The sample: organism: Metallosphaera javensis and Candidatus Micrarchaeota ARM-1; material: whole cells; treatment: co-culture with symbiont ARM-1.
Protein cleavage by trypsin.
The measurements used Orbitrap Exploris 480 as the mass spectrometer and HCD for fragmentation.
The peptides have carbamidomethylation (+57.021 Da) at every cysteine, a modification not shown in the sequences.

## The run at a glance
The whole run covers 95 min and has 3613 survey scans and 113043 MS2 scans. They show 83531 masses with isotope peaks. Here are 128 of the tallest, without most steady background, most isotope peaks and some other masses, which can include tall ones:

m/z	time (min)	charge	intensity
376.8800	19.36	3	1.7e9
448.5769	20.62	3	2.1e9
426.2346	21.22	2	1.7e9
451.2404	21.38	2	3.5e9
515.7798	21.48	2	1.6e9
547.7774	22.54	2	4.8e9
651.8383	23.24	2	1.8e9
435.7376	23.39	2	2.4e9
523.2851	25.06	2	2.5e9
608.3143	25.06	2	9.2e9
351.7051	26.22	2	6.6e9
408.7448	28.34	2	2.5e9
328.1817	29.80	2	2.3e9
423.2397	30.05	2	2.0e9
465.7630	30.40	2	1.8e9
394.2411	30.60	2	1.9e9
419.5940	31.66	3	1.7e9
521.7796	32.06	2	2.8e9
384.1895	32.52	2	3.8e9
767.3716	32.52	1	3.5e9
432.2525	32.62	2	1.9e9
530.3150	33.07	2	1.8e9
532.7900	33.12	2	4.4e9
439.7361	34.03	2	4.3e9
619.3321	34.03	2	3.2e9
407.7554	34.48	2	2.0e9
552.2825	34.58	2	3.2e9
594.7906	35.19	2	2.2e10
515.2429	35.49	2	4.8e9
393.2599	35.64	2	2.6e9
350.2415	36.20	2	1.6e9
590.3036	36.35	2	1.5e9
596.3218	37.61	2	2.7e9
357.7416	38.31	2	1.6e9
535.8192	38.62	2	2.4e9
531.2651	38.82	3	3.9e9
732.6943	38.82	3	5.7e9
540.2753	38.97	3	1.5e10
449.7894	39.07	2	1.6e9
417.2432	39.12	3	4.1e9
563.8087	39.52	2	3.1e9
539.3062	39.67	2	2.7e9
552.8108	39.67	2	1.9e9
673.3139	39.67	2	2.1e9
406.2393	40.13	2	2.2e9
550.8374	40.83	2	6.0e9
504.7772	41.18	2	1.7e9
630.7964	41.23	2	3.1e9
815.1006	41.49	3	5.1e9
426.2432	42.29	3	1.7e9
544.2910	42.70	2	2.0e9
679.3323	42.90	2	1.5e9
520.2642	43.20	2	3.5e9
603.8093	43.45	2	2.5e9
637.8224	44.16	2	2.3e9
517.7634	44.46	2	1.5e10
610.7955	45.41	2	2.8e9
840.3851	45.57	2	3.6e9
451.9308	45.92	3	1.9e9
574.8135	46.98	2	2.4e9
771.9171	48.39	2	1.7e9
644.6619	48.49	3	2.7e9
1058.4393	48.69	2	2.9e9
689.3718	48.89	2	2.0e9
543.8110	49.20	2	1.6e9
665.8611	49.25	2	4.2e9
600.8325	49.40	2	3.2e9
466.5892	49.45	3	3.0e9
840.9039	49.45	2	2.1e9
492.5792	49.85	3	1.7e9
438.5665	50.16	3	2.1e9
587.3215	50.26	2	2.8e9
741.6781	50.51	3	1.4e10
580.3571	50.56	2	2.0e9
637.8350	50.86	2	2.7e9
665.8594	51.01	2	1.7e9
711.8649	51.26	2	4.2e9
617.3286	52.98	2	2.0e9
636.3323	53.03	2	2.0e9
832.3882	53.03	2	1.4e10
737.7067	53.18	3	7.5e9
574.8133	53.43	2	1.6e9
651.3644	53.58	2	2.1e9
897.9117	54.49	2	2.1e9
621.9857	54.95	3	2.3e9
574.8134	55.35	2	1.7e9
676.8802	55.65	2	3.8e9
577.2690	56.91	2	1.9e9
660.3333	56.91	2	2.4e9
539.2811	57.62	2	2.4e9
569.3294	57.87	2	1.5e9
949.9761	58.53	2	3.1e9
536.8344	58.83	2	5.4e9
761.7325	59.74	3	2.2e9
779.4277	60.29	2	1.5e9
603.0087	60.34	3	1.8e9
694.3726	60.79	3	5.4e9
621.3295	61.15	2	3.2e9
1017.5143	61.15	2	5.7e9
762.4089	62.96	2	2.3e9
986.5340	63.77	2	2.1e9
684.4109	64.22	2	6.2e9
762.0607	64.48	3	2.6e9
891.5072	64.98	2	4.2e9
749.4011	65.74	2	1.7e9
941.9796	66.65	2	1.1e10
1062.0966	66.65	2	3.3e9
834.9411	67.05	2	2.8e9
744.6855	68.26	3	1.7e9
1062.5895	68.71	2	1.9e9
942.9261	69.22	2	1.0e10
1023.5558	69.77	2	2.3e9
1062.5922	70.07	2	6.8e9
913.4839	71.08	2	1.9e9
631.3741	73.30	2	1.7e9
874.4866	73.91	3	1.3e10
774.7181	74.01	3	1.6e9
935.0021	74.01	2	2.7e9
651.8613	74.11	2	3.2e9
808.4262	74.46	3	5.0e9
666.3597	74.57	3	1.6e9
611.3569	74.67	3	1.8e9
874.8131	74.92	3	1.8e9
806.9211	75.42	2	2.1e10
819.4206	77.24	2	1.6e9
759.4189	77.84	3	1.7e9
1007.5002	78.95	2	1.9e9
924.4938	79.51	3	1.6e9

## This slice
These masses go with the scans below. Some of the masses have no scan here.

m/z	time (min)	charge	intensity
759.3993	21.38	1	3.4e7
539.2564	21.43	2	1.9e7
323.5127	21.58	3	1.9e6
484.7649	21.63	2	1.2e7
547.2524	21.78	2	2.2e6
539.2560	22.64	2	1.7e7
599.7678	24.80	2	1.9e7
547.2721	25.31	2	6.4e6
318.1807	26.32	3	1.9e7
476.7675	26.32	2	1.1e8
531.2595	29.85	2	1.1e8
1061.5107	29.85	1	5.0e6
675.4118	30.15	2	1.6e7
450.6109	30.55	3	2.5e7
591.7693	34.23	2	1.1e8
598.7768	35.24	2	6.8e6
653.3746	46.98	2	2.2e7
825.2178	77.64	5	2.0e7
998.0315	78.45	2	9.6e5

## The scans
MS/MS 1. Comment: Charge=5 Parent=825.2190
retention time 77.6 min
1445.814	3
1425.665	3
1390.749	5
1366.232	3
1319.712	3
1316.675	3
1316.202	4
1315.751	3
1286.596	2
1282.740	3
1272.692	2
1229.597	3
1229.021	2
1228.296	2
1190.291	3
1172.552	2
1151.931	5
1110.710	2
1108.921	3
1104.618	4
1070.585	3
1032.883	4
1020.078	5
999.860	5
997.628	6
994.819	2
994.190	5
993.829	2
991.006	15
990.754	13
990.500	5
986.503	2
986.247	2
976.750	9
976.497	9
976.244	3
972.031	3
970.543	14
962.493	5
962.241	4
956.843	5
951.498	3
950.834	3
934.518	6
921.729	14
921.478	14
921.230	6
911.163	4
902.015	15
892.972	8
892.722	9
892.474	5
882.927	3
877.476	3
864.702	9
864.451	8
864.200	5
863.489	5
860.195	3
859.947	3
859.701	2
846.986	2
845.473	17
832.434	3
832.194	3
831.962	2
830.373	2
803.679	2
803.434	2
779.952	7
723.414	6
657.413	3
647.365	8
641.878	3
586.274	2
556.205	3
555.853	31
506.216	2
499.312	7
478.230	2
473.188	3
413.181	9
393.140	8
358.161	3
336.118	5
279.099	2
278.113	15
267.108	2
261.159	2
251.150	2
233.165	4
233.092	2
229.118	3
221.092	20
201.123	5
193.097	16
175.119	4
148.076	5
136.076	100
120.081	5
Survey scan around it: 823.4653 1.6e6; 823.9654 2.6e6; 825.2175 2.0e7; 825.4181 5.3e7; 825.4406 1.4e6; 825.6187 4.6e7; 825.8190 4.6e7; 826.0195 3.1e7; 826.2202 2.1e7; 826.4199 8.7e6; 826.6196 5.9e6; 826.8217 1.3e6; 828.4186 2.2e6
Candidate peptides:
  YGGYDIEDLVEHTSFEEVVHLMLYGDLPTK[+14.0157]LQLQR (confidence 85%)
  anything else (confidence 15%)
Peak labels:
  175.119 y1
  657.413 y5
  997.628 y8
  499.312 y8(2+)
  1110.710 y9
  555.853 y9(2+)
  1282.740 y11
  641.878 y11(2+)
  1445.814 y12
  723.414 y12(2+)
  779.952 y13(2+)
  845.473 y14(2+)
  902.015 y15(2+)
  970.543 y16(2+)
  647.365 y16(3+)
  1020.078 y17(2+)
  877.476 y22(3+)
  1366.232 y23(2+)
  911.163 y23(3+)
  956.843 y24(3+)
  999.860 y25(3+)
  1032.883 y26(3+)
  1070.585 y27(3+)
  1108.921 y28(3+)
  1151.931 y29(3+)
  221.092 b2
  278.113 b3
  556.205 b5
  193.097 a2
  201.123 internal DI-CO
  229.118 internal DI
  251.150 internal HL
  267.108 internal EH
  279.099 internal YD
  336.118 internal GYD
  358.161 internal DIE
  393.140 internal GGYD
  473.188 internal DIED
  120.081 immonium F
  136.076 immonium Y

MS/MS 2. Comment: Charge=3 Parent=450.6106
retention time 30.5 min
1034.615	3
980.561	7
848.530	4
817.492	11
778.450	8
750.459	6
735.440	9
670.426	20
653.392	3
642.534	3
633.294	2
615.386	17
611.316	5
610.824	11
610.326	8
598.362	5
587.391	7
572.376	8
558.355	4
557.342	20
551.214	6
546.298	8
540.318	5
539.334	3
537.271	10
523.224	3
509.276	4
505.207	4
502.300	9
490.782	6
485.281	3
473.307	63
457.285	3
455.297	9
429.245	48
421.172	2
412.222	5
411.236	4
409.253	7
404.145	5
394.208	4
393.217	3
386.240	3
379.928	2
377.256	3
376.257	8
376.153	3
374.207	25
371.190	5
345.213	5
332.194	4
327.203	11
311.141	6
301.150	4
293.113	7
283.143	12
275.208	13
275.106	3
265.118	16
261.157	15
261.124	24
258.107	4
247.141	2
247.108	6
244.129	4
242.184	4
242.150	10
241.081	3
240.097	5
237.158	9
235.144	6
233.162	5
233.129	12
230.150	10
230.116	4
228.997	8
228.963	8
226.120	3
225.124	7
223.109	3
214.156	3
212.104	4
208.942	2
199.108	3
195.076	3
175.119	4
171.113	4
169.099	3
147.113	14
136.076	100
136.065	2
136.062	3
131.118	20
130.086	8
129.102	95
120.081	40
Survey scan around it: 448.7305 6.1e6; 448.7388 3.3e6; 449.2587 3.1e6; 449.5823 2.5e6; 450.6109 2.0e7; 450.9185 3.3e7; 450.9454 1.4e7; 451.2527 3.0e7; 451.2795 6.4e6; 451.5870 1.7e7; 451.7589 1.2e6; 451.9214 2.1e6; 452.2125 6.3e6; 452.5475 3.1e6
Candidate peptides:
  KIPYIYVPTKK (confidence 99%)
Peak labels:
  147.113 y1
  275.208 y2
  376.257 y3
  473.307 y4
  237.158 y4(2+)
  572.376 y5
  735.440 y6
  848.530 y7
  242.184 b2
  502.300 b4
  615.386 b5
  778.450 b6
  129.102 y1-H2O
  130.086 y1-NH3
  455.297 y4-H2O
  598.362 b5-NH3
  587.391 a5
  750.459 a6
  327.203 internal PTK
  374.207 internal IPY
  537.271 internal PYIY
  136.076 immonium Y

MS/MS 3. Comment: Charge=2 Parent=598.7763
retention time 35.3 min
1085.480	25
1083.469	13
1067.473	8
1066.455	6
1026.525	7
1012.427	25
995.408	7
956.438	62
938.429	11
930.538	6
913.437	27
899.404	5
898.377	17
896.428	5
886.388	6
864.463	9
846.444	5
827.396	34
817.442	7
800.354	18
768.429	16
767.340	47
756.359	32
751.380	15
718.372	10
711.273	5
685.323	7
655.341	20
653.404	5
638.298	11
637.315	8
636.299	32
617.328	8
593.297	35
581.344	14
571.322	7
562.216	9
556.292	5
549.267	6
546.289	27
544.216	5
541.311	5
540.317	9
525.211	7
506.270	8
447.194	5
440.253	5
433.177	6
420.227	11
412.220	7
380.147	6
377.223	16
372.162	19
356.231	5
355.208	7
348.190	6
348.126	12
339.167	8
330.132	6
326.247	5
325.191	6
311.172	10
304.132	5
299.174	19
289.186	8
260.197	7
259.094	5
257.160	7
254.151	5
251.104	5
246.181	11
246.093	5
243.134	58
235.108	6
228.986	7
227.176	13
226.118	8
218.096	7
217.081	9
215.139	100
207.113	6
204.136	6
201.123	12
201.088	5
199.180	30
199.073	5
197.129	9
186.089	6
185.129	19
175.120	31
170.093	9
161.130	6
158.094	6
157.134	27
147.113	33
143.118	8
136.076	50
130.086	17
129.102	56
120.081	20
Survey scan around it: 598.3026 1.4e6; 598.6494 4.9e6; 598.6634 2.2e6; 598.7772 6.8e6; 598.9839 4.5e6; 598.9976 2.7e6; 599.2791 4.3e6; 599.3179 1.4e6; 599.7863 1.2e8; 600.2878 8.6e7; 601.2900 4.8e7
Candidate peptides: no confident match

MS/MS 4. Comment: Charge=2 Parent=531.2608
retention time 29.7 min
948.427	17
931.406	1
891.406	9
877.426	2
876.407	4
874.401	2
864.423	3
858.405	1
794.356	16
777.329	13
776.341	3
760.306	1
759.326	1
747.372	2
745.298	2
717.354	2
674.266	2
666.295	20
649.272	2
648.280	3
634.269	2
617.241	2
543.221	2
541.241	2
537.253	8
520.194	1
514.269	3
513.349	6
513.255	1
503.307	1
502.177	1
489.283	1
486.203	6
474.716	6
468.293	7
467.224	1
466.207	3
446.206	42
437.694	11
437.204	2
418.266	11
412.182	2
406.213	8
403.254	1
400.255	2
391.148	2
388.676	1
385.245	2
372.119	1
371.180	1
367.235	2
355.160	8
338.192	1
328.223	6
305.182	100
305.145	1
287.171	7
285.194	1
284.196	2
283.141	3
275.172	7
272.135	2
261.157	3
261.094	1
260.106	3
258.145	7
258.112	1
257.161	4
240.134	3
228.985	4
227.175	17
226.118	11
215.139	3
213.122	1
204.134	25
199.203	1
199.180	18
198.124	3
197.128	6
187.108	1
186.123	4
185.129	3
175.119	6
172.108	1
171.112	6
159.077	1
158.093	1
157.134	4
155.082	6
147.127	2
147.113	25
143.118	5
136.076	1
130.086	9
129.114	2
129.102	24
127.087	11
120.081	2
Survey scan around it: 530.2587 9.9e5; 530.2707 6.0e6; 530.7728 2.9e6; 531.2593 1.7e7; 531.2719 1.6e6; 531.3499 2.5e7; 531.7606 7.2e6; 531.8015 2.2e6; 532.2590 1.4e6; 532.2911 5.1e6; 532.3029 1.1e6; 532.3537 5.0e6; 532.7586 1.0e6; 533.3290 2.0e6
Candidate peptides:
  LGPQEMMQK (confidence 99%)
Peak labels:
  147.113 y1
  275.172 y2
  406.213 y3
  537.253 y4
  666.295 y5
  794.356 y6
  891.406 y7
  446.206 y7(2+)
  948.427 y8
  474.716 y8(2+)
  171.112 b2
  129.102 y1-H2O
  130.086 y1-NH3
  257.161 y2-H2O
  258.145 y2-NH3
  648.280 y5-H2O
  649.272 y5-NH3
  776.341 y6-H2O
  777.329 y6-NH3
  388.676 y6-H2O(2+)
  437.204 y7-H2O(2+)
  437.694 y7-NH3(2+)
  931.406 y8-NH3
  466.207 y8-NH3(2+)
  143.118 a2
  283.141 internal GPQ
  355.160 internal PQE
  391.148 internal MMQ
  412.182 internal GPQE
  486.203 internal PQEM
  617.241 internal PQEMM
  745.298 internal PQEMMQ

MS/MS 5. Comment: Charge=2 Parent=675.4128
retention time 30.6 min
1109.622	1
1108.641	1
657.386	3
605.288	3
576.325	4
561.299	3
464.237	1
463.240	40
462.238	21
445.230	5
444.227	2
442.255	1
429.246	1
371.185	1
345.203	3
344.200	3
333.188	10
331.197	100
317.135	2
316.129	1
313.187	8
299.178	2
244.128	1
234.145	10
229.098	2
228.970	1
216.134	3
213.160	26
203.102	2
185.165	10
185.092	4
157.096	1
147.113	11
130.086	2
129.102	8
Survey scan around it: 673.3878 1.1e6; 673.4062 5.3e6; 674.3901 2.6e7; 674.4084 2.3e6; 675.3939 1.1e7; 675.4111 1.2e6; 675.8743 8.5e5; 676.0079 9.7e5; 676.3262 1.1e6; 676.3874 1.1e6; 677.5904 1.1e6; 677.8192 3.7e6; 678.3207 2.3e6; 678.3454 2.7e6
Candidate peptides:
  KIPYIYVPTKK (confidence 60%)
  anything else (confidence 40%)
Peak labels:
  147.113 y1
  1108.641 y9
  129.102 y1-H2O
  130.086 y1-NH3

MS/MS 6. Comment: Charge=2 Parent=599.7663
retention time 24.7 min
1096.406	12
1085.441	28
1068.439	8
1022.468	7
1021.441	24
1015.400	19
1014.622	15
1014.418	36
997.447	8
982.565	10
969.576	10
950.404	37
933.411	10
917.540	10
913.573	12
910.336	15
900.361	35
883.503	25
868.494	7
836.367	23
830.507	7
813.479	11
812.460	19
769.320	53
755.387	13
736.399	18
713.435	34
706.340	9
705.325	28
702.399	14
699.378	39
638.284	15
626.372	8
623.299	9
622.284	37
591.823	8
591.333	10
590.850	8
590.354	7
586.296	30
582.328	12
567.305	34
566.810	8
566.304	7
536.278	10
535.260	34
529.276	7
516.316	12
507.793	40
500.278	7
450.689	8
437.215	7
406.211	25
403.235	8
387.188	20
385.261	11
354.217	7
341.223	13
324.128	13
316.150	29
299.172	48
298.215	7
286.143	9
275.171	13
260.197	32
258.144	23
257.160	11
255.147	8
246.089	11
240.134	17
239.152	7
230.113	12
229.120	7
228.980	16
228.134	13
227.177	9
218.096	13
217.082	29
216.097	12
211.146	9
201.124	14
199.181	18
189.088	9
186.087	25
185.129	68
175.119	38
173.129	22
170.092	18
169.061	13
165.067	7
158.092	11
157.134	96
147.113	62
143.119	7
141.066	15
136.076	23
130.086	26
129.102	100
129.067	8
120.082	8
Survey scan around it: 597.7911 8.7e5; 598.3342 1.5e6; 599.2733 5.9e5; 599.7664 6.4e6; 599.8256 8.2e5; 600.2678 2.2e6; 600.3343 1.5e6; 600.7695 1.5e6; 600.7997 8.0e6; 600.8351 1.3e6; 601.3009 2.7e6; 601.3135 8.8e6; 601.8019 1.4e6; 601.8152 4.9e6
Candidate peptides:
  LANMM[+15.9949]SEMQK (confidence 98%)
Peak labels:
  147.113 y1
  275.171 y2
  406.211 y3
  535.260 y4
  622.284 y5
  769.320 y6
  900.361 y7
  450.689 y7(2+)
  1085.441 y9
  185.129 b2
  299.172 b3
  129.102 y1-H2O
  130.086 y1-NH3
  257.160 y2-H2O
  258.144 y2-NH3
  705.325 y6-CH4SO
  836.367 y7-CH4SO
  950.404 y8-CH4SO
  1021.441 y9-CH4SO
  157.134 a2

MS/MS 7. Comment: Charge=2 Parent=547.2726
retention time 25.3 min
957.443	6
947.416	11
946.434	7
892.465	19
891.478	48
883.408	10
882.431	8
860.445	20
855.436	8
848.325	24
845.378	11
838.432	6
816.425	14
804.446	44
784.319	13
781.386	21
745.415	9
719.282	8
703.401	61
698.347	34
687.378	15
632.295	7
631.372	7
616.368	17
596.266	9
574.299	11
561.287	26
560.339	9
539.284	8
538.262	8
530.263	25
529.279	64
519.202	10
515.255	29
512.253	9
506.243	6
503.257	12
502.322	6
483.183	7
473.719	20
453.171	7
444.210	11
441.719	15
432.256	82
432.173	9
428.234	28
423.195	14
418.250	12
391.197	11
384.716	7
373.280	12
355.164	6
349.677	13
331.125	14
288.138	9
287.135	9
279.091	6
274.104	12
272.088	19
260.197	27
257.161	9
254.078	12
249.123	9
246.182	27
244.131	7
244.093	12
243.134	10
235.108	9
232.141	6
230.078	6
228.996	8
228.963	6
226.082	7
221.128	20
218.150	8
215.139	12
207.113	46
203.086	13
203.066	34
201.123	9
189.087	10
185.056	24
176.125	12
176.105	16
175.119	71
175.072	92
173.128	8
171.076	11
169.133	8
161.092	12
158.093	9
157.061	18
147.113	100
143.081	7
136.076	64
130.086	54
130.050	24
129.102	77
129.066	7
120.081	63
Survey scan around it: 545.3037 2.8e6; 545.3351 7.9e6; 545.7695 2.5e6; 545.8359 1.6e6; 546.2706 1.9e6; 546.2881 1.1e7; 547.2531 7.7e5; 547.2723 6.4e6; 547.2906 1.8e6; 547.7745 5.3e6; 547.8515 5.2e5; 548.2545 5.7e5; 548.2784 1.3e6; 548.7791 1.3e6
Candidate peptides:
  DSSTSNEIIK (confidence 99%)
Peak labels:
  147.113 y1
  260.197 y2
  373.280 y3
  502.322 y4
  616.368 y5
  703.401 y6
  804.446 y7
  891.478 y8
  203.066 b2
  129.102 y1-H2O
  130.086 y1-NH3
  185.056 b2-H2O
  272.088 b3-H2O
  175.072 a2
  538.262 precursor-H2O(2+)
  331.125 internal SNE
  432.173 internal TSNE
  444.210 internal SNEI

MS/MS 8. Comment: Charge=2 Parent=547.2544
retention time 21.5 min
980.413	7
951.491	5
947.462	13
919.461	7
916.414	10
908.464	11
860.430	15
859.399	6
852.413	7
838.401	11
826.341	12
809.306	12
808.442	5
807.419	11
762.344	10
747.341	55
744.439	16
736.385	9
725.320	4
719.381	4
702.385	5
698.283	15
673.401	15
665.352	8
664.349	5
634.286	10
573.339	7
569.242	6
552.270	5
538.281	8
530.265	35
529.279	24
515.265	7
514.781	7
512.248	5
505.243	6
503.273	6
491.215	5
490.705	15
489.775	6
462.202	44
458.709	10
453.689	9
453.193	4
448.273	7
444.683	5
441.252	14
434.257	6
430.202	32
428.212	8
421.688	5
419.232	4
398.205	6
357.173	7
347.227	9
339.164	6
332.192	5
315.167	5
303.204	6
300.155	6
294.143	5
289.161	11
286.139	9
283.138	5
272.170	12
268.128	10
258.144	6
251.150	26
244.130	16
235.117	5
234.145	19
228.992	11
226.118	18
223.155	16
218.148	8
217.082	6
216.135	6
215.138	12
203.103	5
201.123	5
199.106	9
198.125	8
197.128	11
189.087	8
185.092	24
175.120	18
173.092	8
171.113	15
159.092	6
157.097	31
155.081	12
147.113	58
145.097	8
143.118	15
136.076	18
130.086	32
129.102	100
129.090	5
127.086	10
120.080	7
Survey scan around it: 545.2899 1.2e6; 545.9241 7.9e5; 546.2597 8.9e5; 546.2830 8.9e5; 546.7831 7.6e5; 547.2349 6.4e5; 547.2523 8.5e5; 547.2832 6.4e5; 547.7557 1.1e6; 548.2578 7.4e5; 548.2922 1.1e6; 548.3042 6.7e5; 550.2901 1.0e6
Against scan 4, the neutral mass is about 31.99 Da heavier. The peaks in common include scan 4's b2 and y1. Moved by the same mass, divided by the ion's charge: scan 4's y4 to 569.242, y5 to 698.283, y6 to 826.341, y7(2+) to 462.202, y8 to 980.413.
Candidate peptides:
  LGPQEM[+15.9949]M[+15.9949]QK (confidence 99%)
Peak labels:
  147.113 y1
  569.242 y4
  698.283 y5
  826.341 y6
  462.202 y7(2+)
  980.413 y8
  490.705 y8(2+)
  171.113 b2
  129.102 y1-H2O
  130.086 y1-NH3
  258.144 y2-NH3
  505.243 y4-CH4SO
  634.286 y5-CH4SO
  762.344 y6-CH4SO
  809.306 y6-NH3
  859.399 y7-CH4SO
  430.202 y7-CH4SO(2+)
  453.193 y7-H2O(2+)
  453.689 y7-NH3(2+)
  916.414 y8-CH4SO
  458.709 y8-CH4SO(2+)
  143.118 a2
  283.138 internal GPQ

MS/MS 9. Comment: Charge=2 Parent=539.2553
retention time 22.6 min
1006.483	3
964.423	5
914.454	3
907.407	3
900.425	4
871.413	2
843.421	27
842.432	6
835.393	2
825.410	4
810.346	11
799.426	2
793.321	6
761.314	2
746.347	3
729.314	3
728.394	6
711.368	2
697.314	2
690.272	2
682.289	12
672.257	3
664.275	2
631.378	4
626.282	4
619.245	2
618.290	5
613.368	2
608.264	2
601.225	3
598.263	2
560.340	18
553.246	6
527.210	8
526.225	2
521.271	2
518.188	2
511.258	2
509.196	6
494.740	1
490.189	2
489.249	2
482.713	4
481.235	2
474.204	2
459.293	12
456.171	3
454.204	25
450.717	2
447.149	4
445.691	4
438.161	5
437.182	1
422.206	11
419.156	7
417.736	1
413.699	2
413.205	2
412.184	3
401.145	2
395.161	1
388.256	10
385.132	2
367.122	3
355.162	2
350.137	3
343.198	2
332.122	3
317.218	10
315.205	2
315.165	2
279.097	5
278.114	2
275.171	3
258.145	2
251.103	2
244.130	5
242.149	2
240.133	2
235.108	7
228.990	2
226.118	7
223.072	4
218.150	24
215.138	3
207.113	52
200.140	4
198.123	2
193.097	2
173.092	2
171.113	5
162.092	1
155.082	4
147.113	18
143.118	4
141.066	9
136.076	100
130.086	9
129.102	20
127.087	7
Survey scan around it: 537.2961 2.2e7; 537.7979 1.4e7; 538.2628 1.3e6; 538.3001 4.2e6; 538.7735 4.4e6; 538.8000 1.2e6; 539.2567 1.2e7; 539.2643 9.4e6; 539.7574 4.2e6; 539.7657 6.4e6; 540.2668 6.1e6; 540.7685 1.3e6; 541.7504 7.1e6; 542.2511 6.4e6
Compared with scan 8, this peptide measures about 16.00 Da lighter. Recurring here: that scan's b2 and y1. Shifted by that mass, divided by the ion's charge: that scan's y4 to 553.246, y5 to 682.289, y6 to 810.346, y7(2+) to 454.204, y8 to 964.423.
Candidate peptides:
  LGPQEMM[+15.9949]QK (confidence 95%)
  LGPQEM[+15.9949]MQK (confidence 5%)
Peak labels (top candidate):
  147.113 y1
  275.171 y2
  422.206 y3
  553.246 y4
  682.289 y5
  810.346 y6
  907.407 y7
  454.204 y7(2+)
  964.423 y8
  482.713 y8(2+)
  171.113 b2
  129.102 y1-H2O
  130.086 y1-NH3
  258.145 y2-NH3
  489.249 y4-CH4SO
  618.290 y5-CH4SO
  664.275 y5-H2O
  746.347 y6-CH4SO
  793.321 y6-NH3
  445.691 y7-NH3(2+)
  900.425 y8-CH4SO
  450.717 y8-CH4SO(2+)
  474.204 y8-NH3(2+)
  143.118 a2
  355.162 internal PQE
  412.184 internal GPQE

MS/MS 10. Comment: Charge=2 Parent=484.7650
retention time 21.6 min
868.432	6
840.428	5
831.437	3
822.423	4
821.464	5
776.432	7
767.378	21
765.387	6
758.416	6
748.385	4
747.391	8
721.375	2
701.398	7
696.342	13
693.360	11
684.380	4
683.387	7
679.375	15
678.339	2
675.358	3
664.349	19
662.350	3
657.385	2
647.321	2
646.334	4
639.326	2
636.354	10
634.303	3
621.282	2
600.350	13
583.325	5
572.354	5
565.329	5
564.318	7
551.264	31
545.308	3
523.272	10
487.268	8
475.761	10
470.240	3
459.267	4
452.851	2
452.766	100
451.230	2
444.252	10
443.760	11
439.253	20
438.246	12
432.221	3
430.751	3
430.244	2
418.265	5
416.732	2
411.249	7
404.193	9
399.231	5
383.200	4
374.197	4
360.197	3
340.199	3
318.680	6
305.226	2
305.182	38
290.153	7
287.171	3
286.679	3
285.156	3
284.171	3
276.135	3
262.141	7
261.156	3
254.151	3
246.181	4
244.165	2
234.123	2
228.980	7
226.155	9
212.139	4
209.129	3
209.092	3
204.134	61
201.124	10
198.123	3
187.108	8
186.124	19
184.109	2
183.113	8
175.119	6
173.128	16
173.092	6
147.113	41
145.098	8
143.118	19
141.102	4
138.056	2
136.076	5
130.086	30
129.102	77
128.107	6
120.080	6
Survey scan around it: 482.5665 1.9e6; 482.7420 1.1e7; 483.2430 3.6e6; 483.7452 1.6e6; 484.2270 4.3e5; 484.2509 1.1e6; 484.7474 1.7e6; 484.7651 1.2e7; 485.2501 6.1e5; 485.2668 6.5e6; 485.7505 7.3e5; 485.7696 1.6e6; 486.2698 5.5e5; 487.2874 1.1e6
Candidate peptides:
  M[+15.9949]K[+14.0157]NFLTGK (confidence 90%)
Peak labels:
  147.113 y1
  204.134 y2
  305.182 y3
  418.265 y4
  565.329 y5
  679.375 y6
  411.249 y7(2+)
  290.153 b2
  404.193 b3
  551.264 b4
  276.135 b4(2+)
  664.349 b5
  765.387 b6
  383.200 b6(2+)
  822.423 b7
  129.102 y1-H2O
  130.086 y1-NH3
  186.124 y2-H2O
  187.108 y2-NH3
  287.171 y3-H2O
  201.124 y4-NH3(2+)
  662.350 y6-NH3
  226.155 b2-CH4SO
  340.199 b3-CH4SO
  487.268 b4-CH4SO
  600.350 b5-CH4SO
  646.334 b5-H2O
  647.321 b5-NH3
  701.398 b6-CH4SO
  747.391 b6-H2O
  374.197 b6-H2O(2+)
  758.416 b7-CH4SO
  523.272 a4
  636.354 a5
  452.766 precursor-CH4SO(2+)
  475.761 precursor-H2O(2+)
  120.080 immonium F

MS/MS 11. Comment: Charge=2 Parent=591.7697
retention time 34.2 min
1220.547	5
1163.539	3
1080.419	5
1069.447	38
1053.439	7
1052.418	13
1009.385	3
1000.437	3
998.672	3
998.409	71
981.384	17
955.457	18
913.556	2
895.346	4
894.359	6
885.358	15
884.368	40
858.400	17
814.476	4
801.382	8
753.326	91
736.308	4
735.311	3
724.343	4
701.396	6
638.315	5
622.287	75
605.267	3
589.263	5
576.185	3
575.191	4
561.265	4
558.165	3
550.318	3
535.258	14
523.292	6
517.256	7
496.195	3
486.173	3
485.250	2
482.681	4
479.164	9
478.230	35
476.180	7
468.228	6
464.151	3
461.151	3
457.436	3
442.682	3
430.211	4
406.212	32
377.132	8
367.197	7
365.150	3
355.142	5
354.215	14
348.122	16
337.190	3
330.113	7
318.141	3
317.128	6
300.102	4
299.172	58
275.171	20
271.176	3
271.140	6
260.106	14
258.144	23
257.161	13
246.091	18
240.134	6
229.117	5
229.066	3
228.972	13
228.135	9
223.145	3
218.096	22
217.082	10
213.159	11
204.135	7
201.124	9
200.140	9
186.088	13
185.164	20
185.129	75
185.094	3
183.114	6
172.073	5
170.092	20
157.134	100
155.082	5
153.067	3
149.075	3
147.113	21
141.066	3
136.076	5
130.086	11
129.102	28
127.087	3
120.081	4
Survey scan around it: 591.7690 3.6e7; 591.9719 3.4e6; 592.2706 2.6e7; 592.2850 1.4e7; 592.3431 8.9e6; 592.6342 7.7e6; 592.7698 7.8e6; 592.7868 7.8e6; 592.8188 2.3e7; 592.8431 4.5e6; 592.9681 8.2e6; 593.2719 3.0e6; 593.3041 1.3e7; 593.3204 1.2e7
Relative to scan 6, this peptide measures about 15.99 Da lighter. Shared peaks include that scan's b2, b3, y1, y2, y3, y4 and y5. Moved by the same mass: scan 6's y6 to 753.326, y7 to 884.368, y9 to 1069.447.
Candidate peptides:
  LANMMSEMQK (confidence 99%)
Peak labels:
  147.113 y1
  275.171 y2
  406.212 y3
  535.258 y4
  622.287 y5
  753.326 y6
  884.368 y7
  998.409 y8
  1069.447 y9
  185.129 b2
  299.172 b3
  430.211 b4
  129.102 y1-H2O
  130.086 y1-NH3
  257.161 y2-H2O
  258.144 y2-NH3
  735.311 y6-H2O
  981.384 y8-NH3
  1052.418 y9-NH3
  157.134 a2
  271.176 a3
  186.088 internal AN
  217.082 internal SE
  218.096 internal NM-CO
  246.091 internal NM
  260.106 internal MQ
  317.128 internal ANM
  330.113 internal MSE-H2O
  348.122 internal MSE
  377.132 internal NMM
  476.180 internal SEMQ
  479.164 internal MMSE

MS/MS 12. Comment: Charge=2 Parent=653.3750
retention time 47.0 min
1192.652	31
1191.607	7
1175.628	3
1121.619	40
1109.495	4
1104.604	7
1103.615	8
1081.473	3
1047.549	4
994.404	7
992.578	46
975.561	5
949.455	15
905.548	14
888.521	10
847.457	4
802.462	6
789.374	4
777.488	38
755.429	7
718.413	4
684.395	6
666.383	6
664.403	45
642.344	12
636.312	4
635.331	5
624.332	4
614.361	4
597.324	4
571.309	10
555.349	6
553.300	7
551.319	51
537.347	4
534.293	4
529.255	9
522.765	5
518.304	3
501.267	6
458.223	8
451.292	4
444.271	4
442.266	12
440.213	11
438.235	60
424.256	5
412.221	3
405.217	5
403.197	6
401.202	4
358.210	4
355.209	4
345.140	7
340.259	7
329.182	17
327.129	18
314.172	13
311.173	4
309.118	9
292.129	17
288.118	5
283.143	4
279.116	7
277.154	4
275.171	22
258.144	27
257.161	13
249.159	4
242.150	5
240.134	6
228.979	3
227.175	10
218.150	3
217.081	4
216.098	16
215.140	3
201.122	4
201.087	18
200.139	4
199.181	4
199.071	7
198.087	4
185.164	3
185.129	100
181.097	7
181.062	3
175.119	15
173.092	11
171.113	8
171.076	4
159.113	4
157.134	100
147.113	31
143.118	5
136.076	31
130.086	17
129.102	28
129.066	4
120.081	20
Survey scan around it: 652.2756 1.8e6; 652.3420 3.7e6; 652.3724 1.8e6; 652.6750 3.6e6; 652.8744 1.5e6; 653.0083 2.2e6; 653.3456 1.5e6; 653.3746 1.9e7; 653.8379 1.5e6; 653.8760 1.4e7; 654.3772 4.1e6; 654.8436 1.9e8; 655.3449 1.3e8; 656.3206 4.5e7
Candidate peptides:
  LAESQLLLYQK (confidence 99%)
Peak labels:
  147.113 y1
  275.171 y2
  438.235 y3
  551.319 y4
  664.403 y5
  777.488 y6
  905.548 y7
  992.578 y8
  1121.619 y9
  1192.652 y10
  185.129 b2
  314.172 b3
  401.202 b4
  529.255 b5
  642.344 b6
  755.429 b7
  129.102 y1-H2O
  130.086 y1-NH3
  257.161 y2-H2O
  258.144 y2-NH3
  534.293 y4-NH3
  888.521 y7-NH3
  975.561 y8-NH3
  1103.615 y9-H2O
  1104.604 y9-NH3
  1175.628 y10-NH3
  624.332 b6-H2O
  157.134 a2
  501.267 a5
  173.092 internal AE-CO
  198.087 internal SQ-H2O
  199.071 internal ES-H2O
  199.181 internal LL-CO
  201.087 internal AE
  216.098 internal SQ
  217.081 internal ES
  227.175 internal LL
  242.150 internal QL
  249.159 internal LY-CO
  277.154 internal LY
  288.118 internal AES
  292.129 internal YQ
  311.173 internal SQL-H2O
  327.129 internal ESQ-H2O
  329.182 internal SQL
  340.259 internal LLL
  345.140 internal ESQ
  442.266 internal SQLL
  458.223 internal ESQL
  136.076 immonium Y

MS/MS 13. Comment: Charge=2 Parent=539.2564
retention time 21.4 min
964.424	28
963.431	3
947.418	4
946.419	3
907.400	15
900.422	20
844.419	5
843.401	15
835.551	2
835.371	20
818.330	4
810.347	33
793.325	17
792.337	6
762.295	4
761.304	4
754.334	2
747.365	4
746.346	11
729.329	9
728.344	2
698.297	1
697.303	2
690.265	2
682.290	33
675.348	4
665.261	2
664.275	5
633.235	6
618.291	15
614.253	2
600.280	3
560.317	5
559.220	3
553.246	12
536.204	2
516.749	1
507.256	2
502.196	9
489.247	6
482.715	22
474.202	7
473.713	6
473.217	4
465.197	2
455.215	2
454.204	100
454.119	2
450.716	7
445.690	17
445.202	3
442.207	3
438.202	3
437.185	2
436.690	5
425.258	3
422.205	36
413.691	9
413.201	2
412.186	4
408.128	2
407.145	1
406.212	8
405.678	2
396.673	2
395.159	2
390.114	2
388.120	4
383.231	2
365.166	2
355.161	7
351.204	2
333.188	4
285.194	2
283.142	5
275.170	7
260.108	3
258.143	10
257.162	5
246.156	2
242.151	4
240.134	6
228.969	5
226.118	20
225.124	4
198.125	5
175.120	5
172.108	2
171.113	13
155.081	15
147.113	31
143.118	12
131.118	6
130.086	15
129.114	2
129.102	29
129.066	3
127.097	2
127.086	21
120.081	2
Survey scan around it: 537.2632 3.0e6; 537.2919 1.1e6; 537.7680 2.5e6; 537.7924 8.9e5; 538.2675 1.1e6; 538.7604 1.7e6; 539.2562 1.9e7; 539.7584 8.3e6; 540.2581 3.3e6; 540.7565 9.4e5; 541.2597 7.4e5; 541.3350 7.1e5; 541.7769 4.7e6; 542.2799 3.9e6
The same precursor as scan 9. A modification may sit on another residue here, which would move the fragments between the two sites. Recurring here: scan 9's y2, y4, y5, y6, y7, y7(2+), y8 and y8(2+).
Candidate peptides:
  LGPQEM[+15.9949]MQK (confidence 90%)
  LGPQEMM[+15.9949]QK (confidence 10%)
Peak labels (top candidate):
  147.113 y1
  275.170 y2
  406.212 y3
  553.246 y4
  682.290 y5
  810.347 y6
  405.678 y6(2+)
  907.400 y7
  454.204 y7(2+)
  964.424 y8
  482.715 y8(2+)
  171.113 b2
  129.102 y1-H2O
  130.086 y1-NH3
  257.162 y2-H2O
  258.143 y2-NH3
  489.247 y4-CH4SO
  618.291 y5-CH4SO
  664.275 y5-H2O
  665.261 y5-NH3
  746.346 y6-CH4SO
  792.337 y6-H2O
  793.325 y6-NH3
  396.673 y6-H2O(2+)
  843.401 y7-CH4SO
  422.205 y7-CH4SO(2+)
  445.202 y7-H2O(2+)
  445.690 y7-NH3(2+)
  900.422 y8-CH4SO
  946.419 y8-H2O
  450.716 y8-CH4SO(2+)
  473.713 y8-H2O(2+)
  474.202 y8-NH3(2+)
  507.256 b5-H2O
  143.118 a2
  127.086 internal GP-CO
  155.081 internal GP
  198.125 internal PQ-CO
  226.118 internal PQ
  260.108 internal MQ
  283.142 internal GPQ
  355.161 internal PQE
  390.114 internal EM[+15.9949]M-H2O
  408.128 internal EM[+15.9949]M
  502.196 internal PQEM[+15.9949]
  633.235 internal PQEM[+15.9949]M

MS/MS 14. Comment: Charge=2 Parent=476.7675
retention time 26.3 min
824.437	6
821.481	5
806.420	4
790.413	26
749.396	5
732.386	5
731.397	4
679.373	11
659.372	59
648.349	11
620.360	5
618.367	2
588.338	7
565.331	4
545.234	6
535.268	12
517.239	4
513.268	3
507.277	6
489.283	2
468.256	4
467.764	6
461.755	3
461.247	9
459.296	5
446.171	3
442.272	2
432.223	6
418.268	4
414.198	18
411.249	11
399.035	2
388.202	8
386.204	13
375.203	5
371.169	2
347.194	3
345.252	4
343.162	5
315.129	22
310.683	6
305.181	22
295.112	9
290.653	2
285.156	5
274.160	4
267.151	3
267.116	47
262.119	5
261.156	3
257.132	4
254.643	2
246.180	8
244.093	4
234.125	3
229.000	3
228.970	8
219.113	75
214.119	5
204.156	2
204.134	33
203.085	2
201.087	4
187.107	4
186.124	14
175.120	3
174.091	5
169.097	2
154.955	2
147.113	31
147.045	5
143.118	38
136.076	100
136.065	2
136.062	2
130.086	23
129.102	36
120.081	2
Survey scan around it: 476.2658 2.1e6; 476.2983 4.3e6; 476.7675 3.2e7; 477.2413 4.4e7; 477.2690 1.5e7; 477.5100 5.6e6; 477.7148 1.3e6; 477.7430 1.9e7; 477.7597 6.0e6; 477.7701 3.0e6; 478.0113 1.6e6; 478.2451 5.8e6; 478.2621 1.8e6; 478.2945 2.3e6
Compared with scan 10, this peptide measures about 16.00 Da lighter. Shared peaks include that scan's y1, y2, y3, y4, y5, y6 and y7(2+). Shifted by that mass: that scan's b2 to 274.160, b3 to 388.202, b4 to 535.268, b5 to 648.349, b6 to 749.396.
Candidate peptides:
  MK[+14.0157]NFLTGK (confidence 90%)
Peak labels:
  147.113 y1
  204.134 y2
  305.181 y3
  418.268 y4
  565.331 y5
  679.373 y6
  821.481 y7
  411.249 y7(2+)
  274.160 b2
  388.202 b3
  535.268 b4
  648.349 b5
  749.396 b6
  375.203 b6(2+)
  806.420 b7
  129.102 y1-H2O
  130.086 y1-NH3
  186.124 y2-H2O
  187.107 y2-NH3
  257.132 b2-NH3
  371.169 b3-NH3
  731.397 b6-H2O
  732.386 b6-NH3
  620.360 a5
  467.764 precursor-H2O(2+)
  468.256 precursor-NH3(2+)
  120.081 immonium F

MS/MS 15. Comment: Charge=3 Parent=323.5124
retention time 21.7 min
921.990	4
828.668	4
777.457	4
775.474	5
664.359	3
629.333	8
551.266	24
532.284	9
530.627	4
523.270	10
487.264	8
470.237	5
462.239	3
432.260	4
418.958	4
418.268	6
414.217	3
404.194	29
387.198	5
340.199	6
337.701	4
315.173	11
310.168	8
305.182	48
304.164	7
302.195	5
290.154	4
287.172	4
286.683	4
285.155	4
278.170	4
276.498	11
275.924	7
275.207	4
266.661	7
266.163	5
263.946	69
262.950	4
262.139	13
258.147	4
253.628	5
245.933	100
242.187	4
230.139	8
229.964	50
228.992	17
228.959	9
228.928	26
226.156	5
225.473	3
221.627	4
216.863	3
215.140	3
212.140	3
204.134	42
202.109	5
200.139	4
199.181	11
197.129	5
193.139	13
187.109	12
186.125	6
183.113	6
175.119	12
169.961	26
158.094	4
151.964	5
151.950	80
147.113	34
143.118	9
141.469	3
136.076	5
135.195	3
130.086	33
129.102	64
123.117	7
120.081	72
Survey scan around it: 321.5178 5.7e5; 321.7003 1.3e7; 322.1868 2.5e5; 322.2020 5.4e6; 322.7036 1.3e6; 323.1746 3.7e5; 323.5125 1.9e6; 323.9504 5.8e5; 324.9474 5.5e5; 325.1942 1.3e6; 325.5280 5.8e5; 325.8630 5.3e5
Same neutral mass as scan 10, in a different charge state and at about the same time. Recurring here: that scan's b2, b3, b4, y1, y2, y3 and y4.
Candidate peptides:
  M[+15.9949]K[+14.0157]NFLTGK (confidence 90%)
Peak labels:
  147.113 y1
  204.134 y2
  305.182 y3
  418.268 y4
  290.154 b2
  404.194 b3
  551.266 b4
  129.102 y1-H2O
  130.086 y1-NH3
  186.125 y2-H2O
  187.109 y2-NH3
  287.172 y3-H2O
  226.156 b2-CH4SO
  340.199 b3-CH4SO
  487.264 b4-CH4SO
  523.270 a4
  120.081 immonium F

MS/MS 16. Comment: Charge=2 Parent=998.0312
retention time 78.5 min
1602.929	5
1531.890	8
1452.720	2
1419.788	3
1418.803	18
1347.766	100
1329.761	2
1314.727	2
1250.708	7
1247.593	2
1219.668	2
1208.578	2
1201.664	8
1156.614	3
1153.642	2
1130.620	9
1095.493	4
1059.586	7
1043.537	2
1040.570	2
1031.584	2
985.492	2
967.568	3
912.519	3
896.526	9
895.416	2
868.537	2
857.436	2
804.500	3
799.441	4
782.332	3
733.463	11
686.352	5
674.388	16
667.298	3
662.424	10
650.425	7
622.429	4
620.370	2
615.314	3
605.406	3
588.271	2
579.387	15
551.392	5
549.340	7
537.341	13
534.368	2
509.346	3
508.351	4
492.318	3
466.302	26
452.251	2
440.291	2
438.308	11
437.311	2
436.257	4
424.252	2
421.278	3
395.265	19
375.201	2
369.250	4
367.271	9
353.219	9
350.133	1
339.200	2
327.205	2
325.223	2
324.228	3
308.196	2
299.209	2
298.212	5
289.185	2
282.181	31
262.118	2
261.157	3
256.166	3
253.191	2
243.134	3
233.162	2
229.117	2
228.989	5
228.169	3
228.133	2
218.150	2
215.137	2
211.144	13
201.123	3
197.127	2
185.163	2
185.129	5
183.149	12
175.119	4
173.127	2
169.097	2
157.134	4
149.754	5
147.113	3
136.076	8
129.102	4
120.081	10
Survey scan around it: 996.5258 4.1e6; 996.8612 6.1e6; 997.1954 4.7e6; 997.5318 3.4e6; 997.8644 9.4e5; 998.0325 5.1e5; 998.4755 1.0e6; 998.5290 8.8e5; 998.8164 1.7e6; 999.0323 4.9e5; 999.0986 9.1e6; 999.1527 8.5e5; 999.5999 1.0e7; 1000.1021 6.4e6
Candidate peptides: none found

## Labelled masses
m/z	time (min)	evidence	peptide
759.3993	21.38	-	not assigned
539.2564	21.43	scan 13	LGPQEM[+15.9949]MQK (site uncertain)
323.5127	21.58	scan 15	M[+15.9949]K[+14.0157]NFLTGK
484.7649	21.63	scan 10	M[+15.9949]K[+14.0157]NFLTGK
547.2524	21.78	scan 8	LGPQEM[+15.9949]M[+15.9949]QK
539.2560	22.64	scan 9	LGPQEMM[+15.9949]QK (site uncertain)
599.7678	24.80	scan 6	LANMM[+15.9949]SEMQK
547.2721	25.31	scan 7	DSSTSNEIIK
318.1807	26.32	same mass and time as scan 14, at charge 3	MK[+14.0157]NFLTGK
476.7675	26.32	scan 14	MK[+14.0157]NFLTGK
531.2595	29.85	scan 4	LGPQEMMQK
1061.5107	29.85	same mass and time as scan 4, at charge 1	LGPQEMMQK
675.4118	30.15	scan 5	KIPYIYVPTKK (uncertain)
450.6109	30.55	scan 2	KIPYIYVPTKK
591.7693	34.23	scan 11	LANMMSEMQK
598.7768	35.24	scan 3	not assigned
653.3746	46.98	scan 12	LAESQLLLYQK
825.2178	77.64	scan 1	YGGYDIEDLVEHTSFEEVVHLMLYGDLPTK[+14.0157]LQLQR
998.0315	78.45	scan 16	not assigned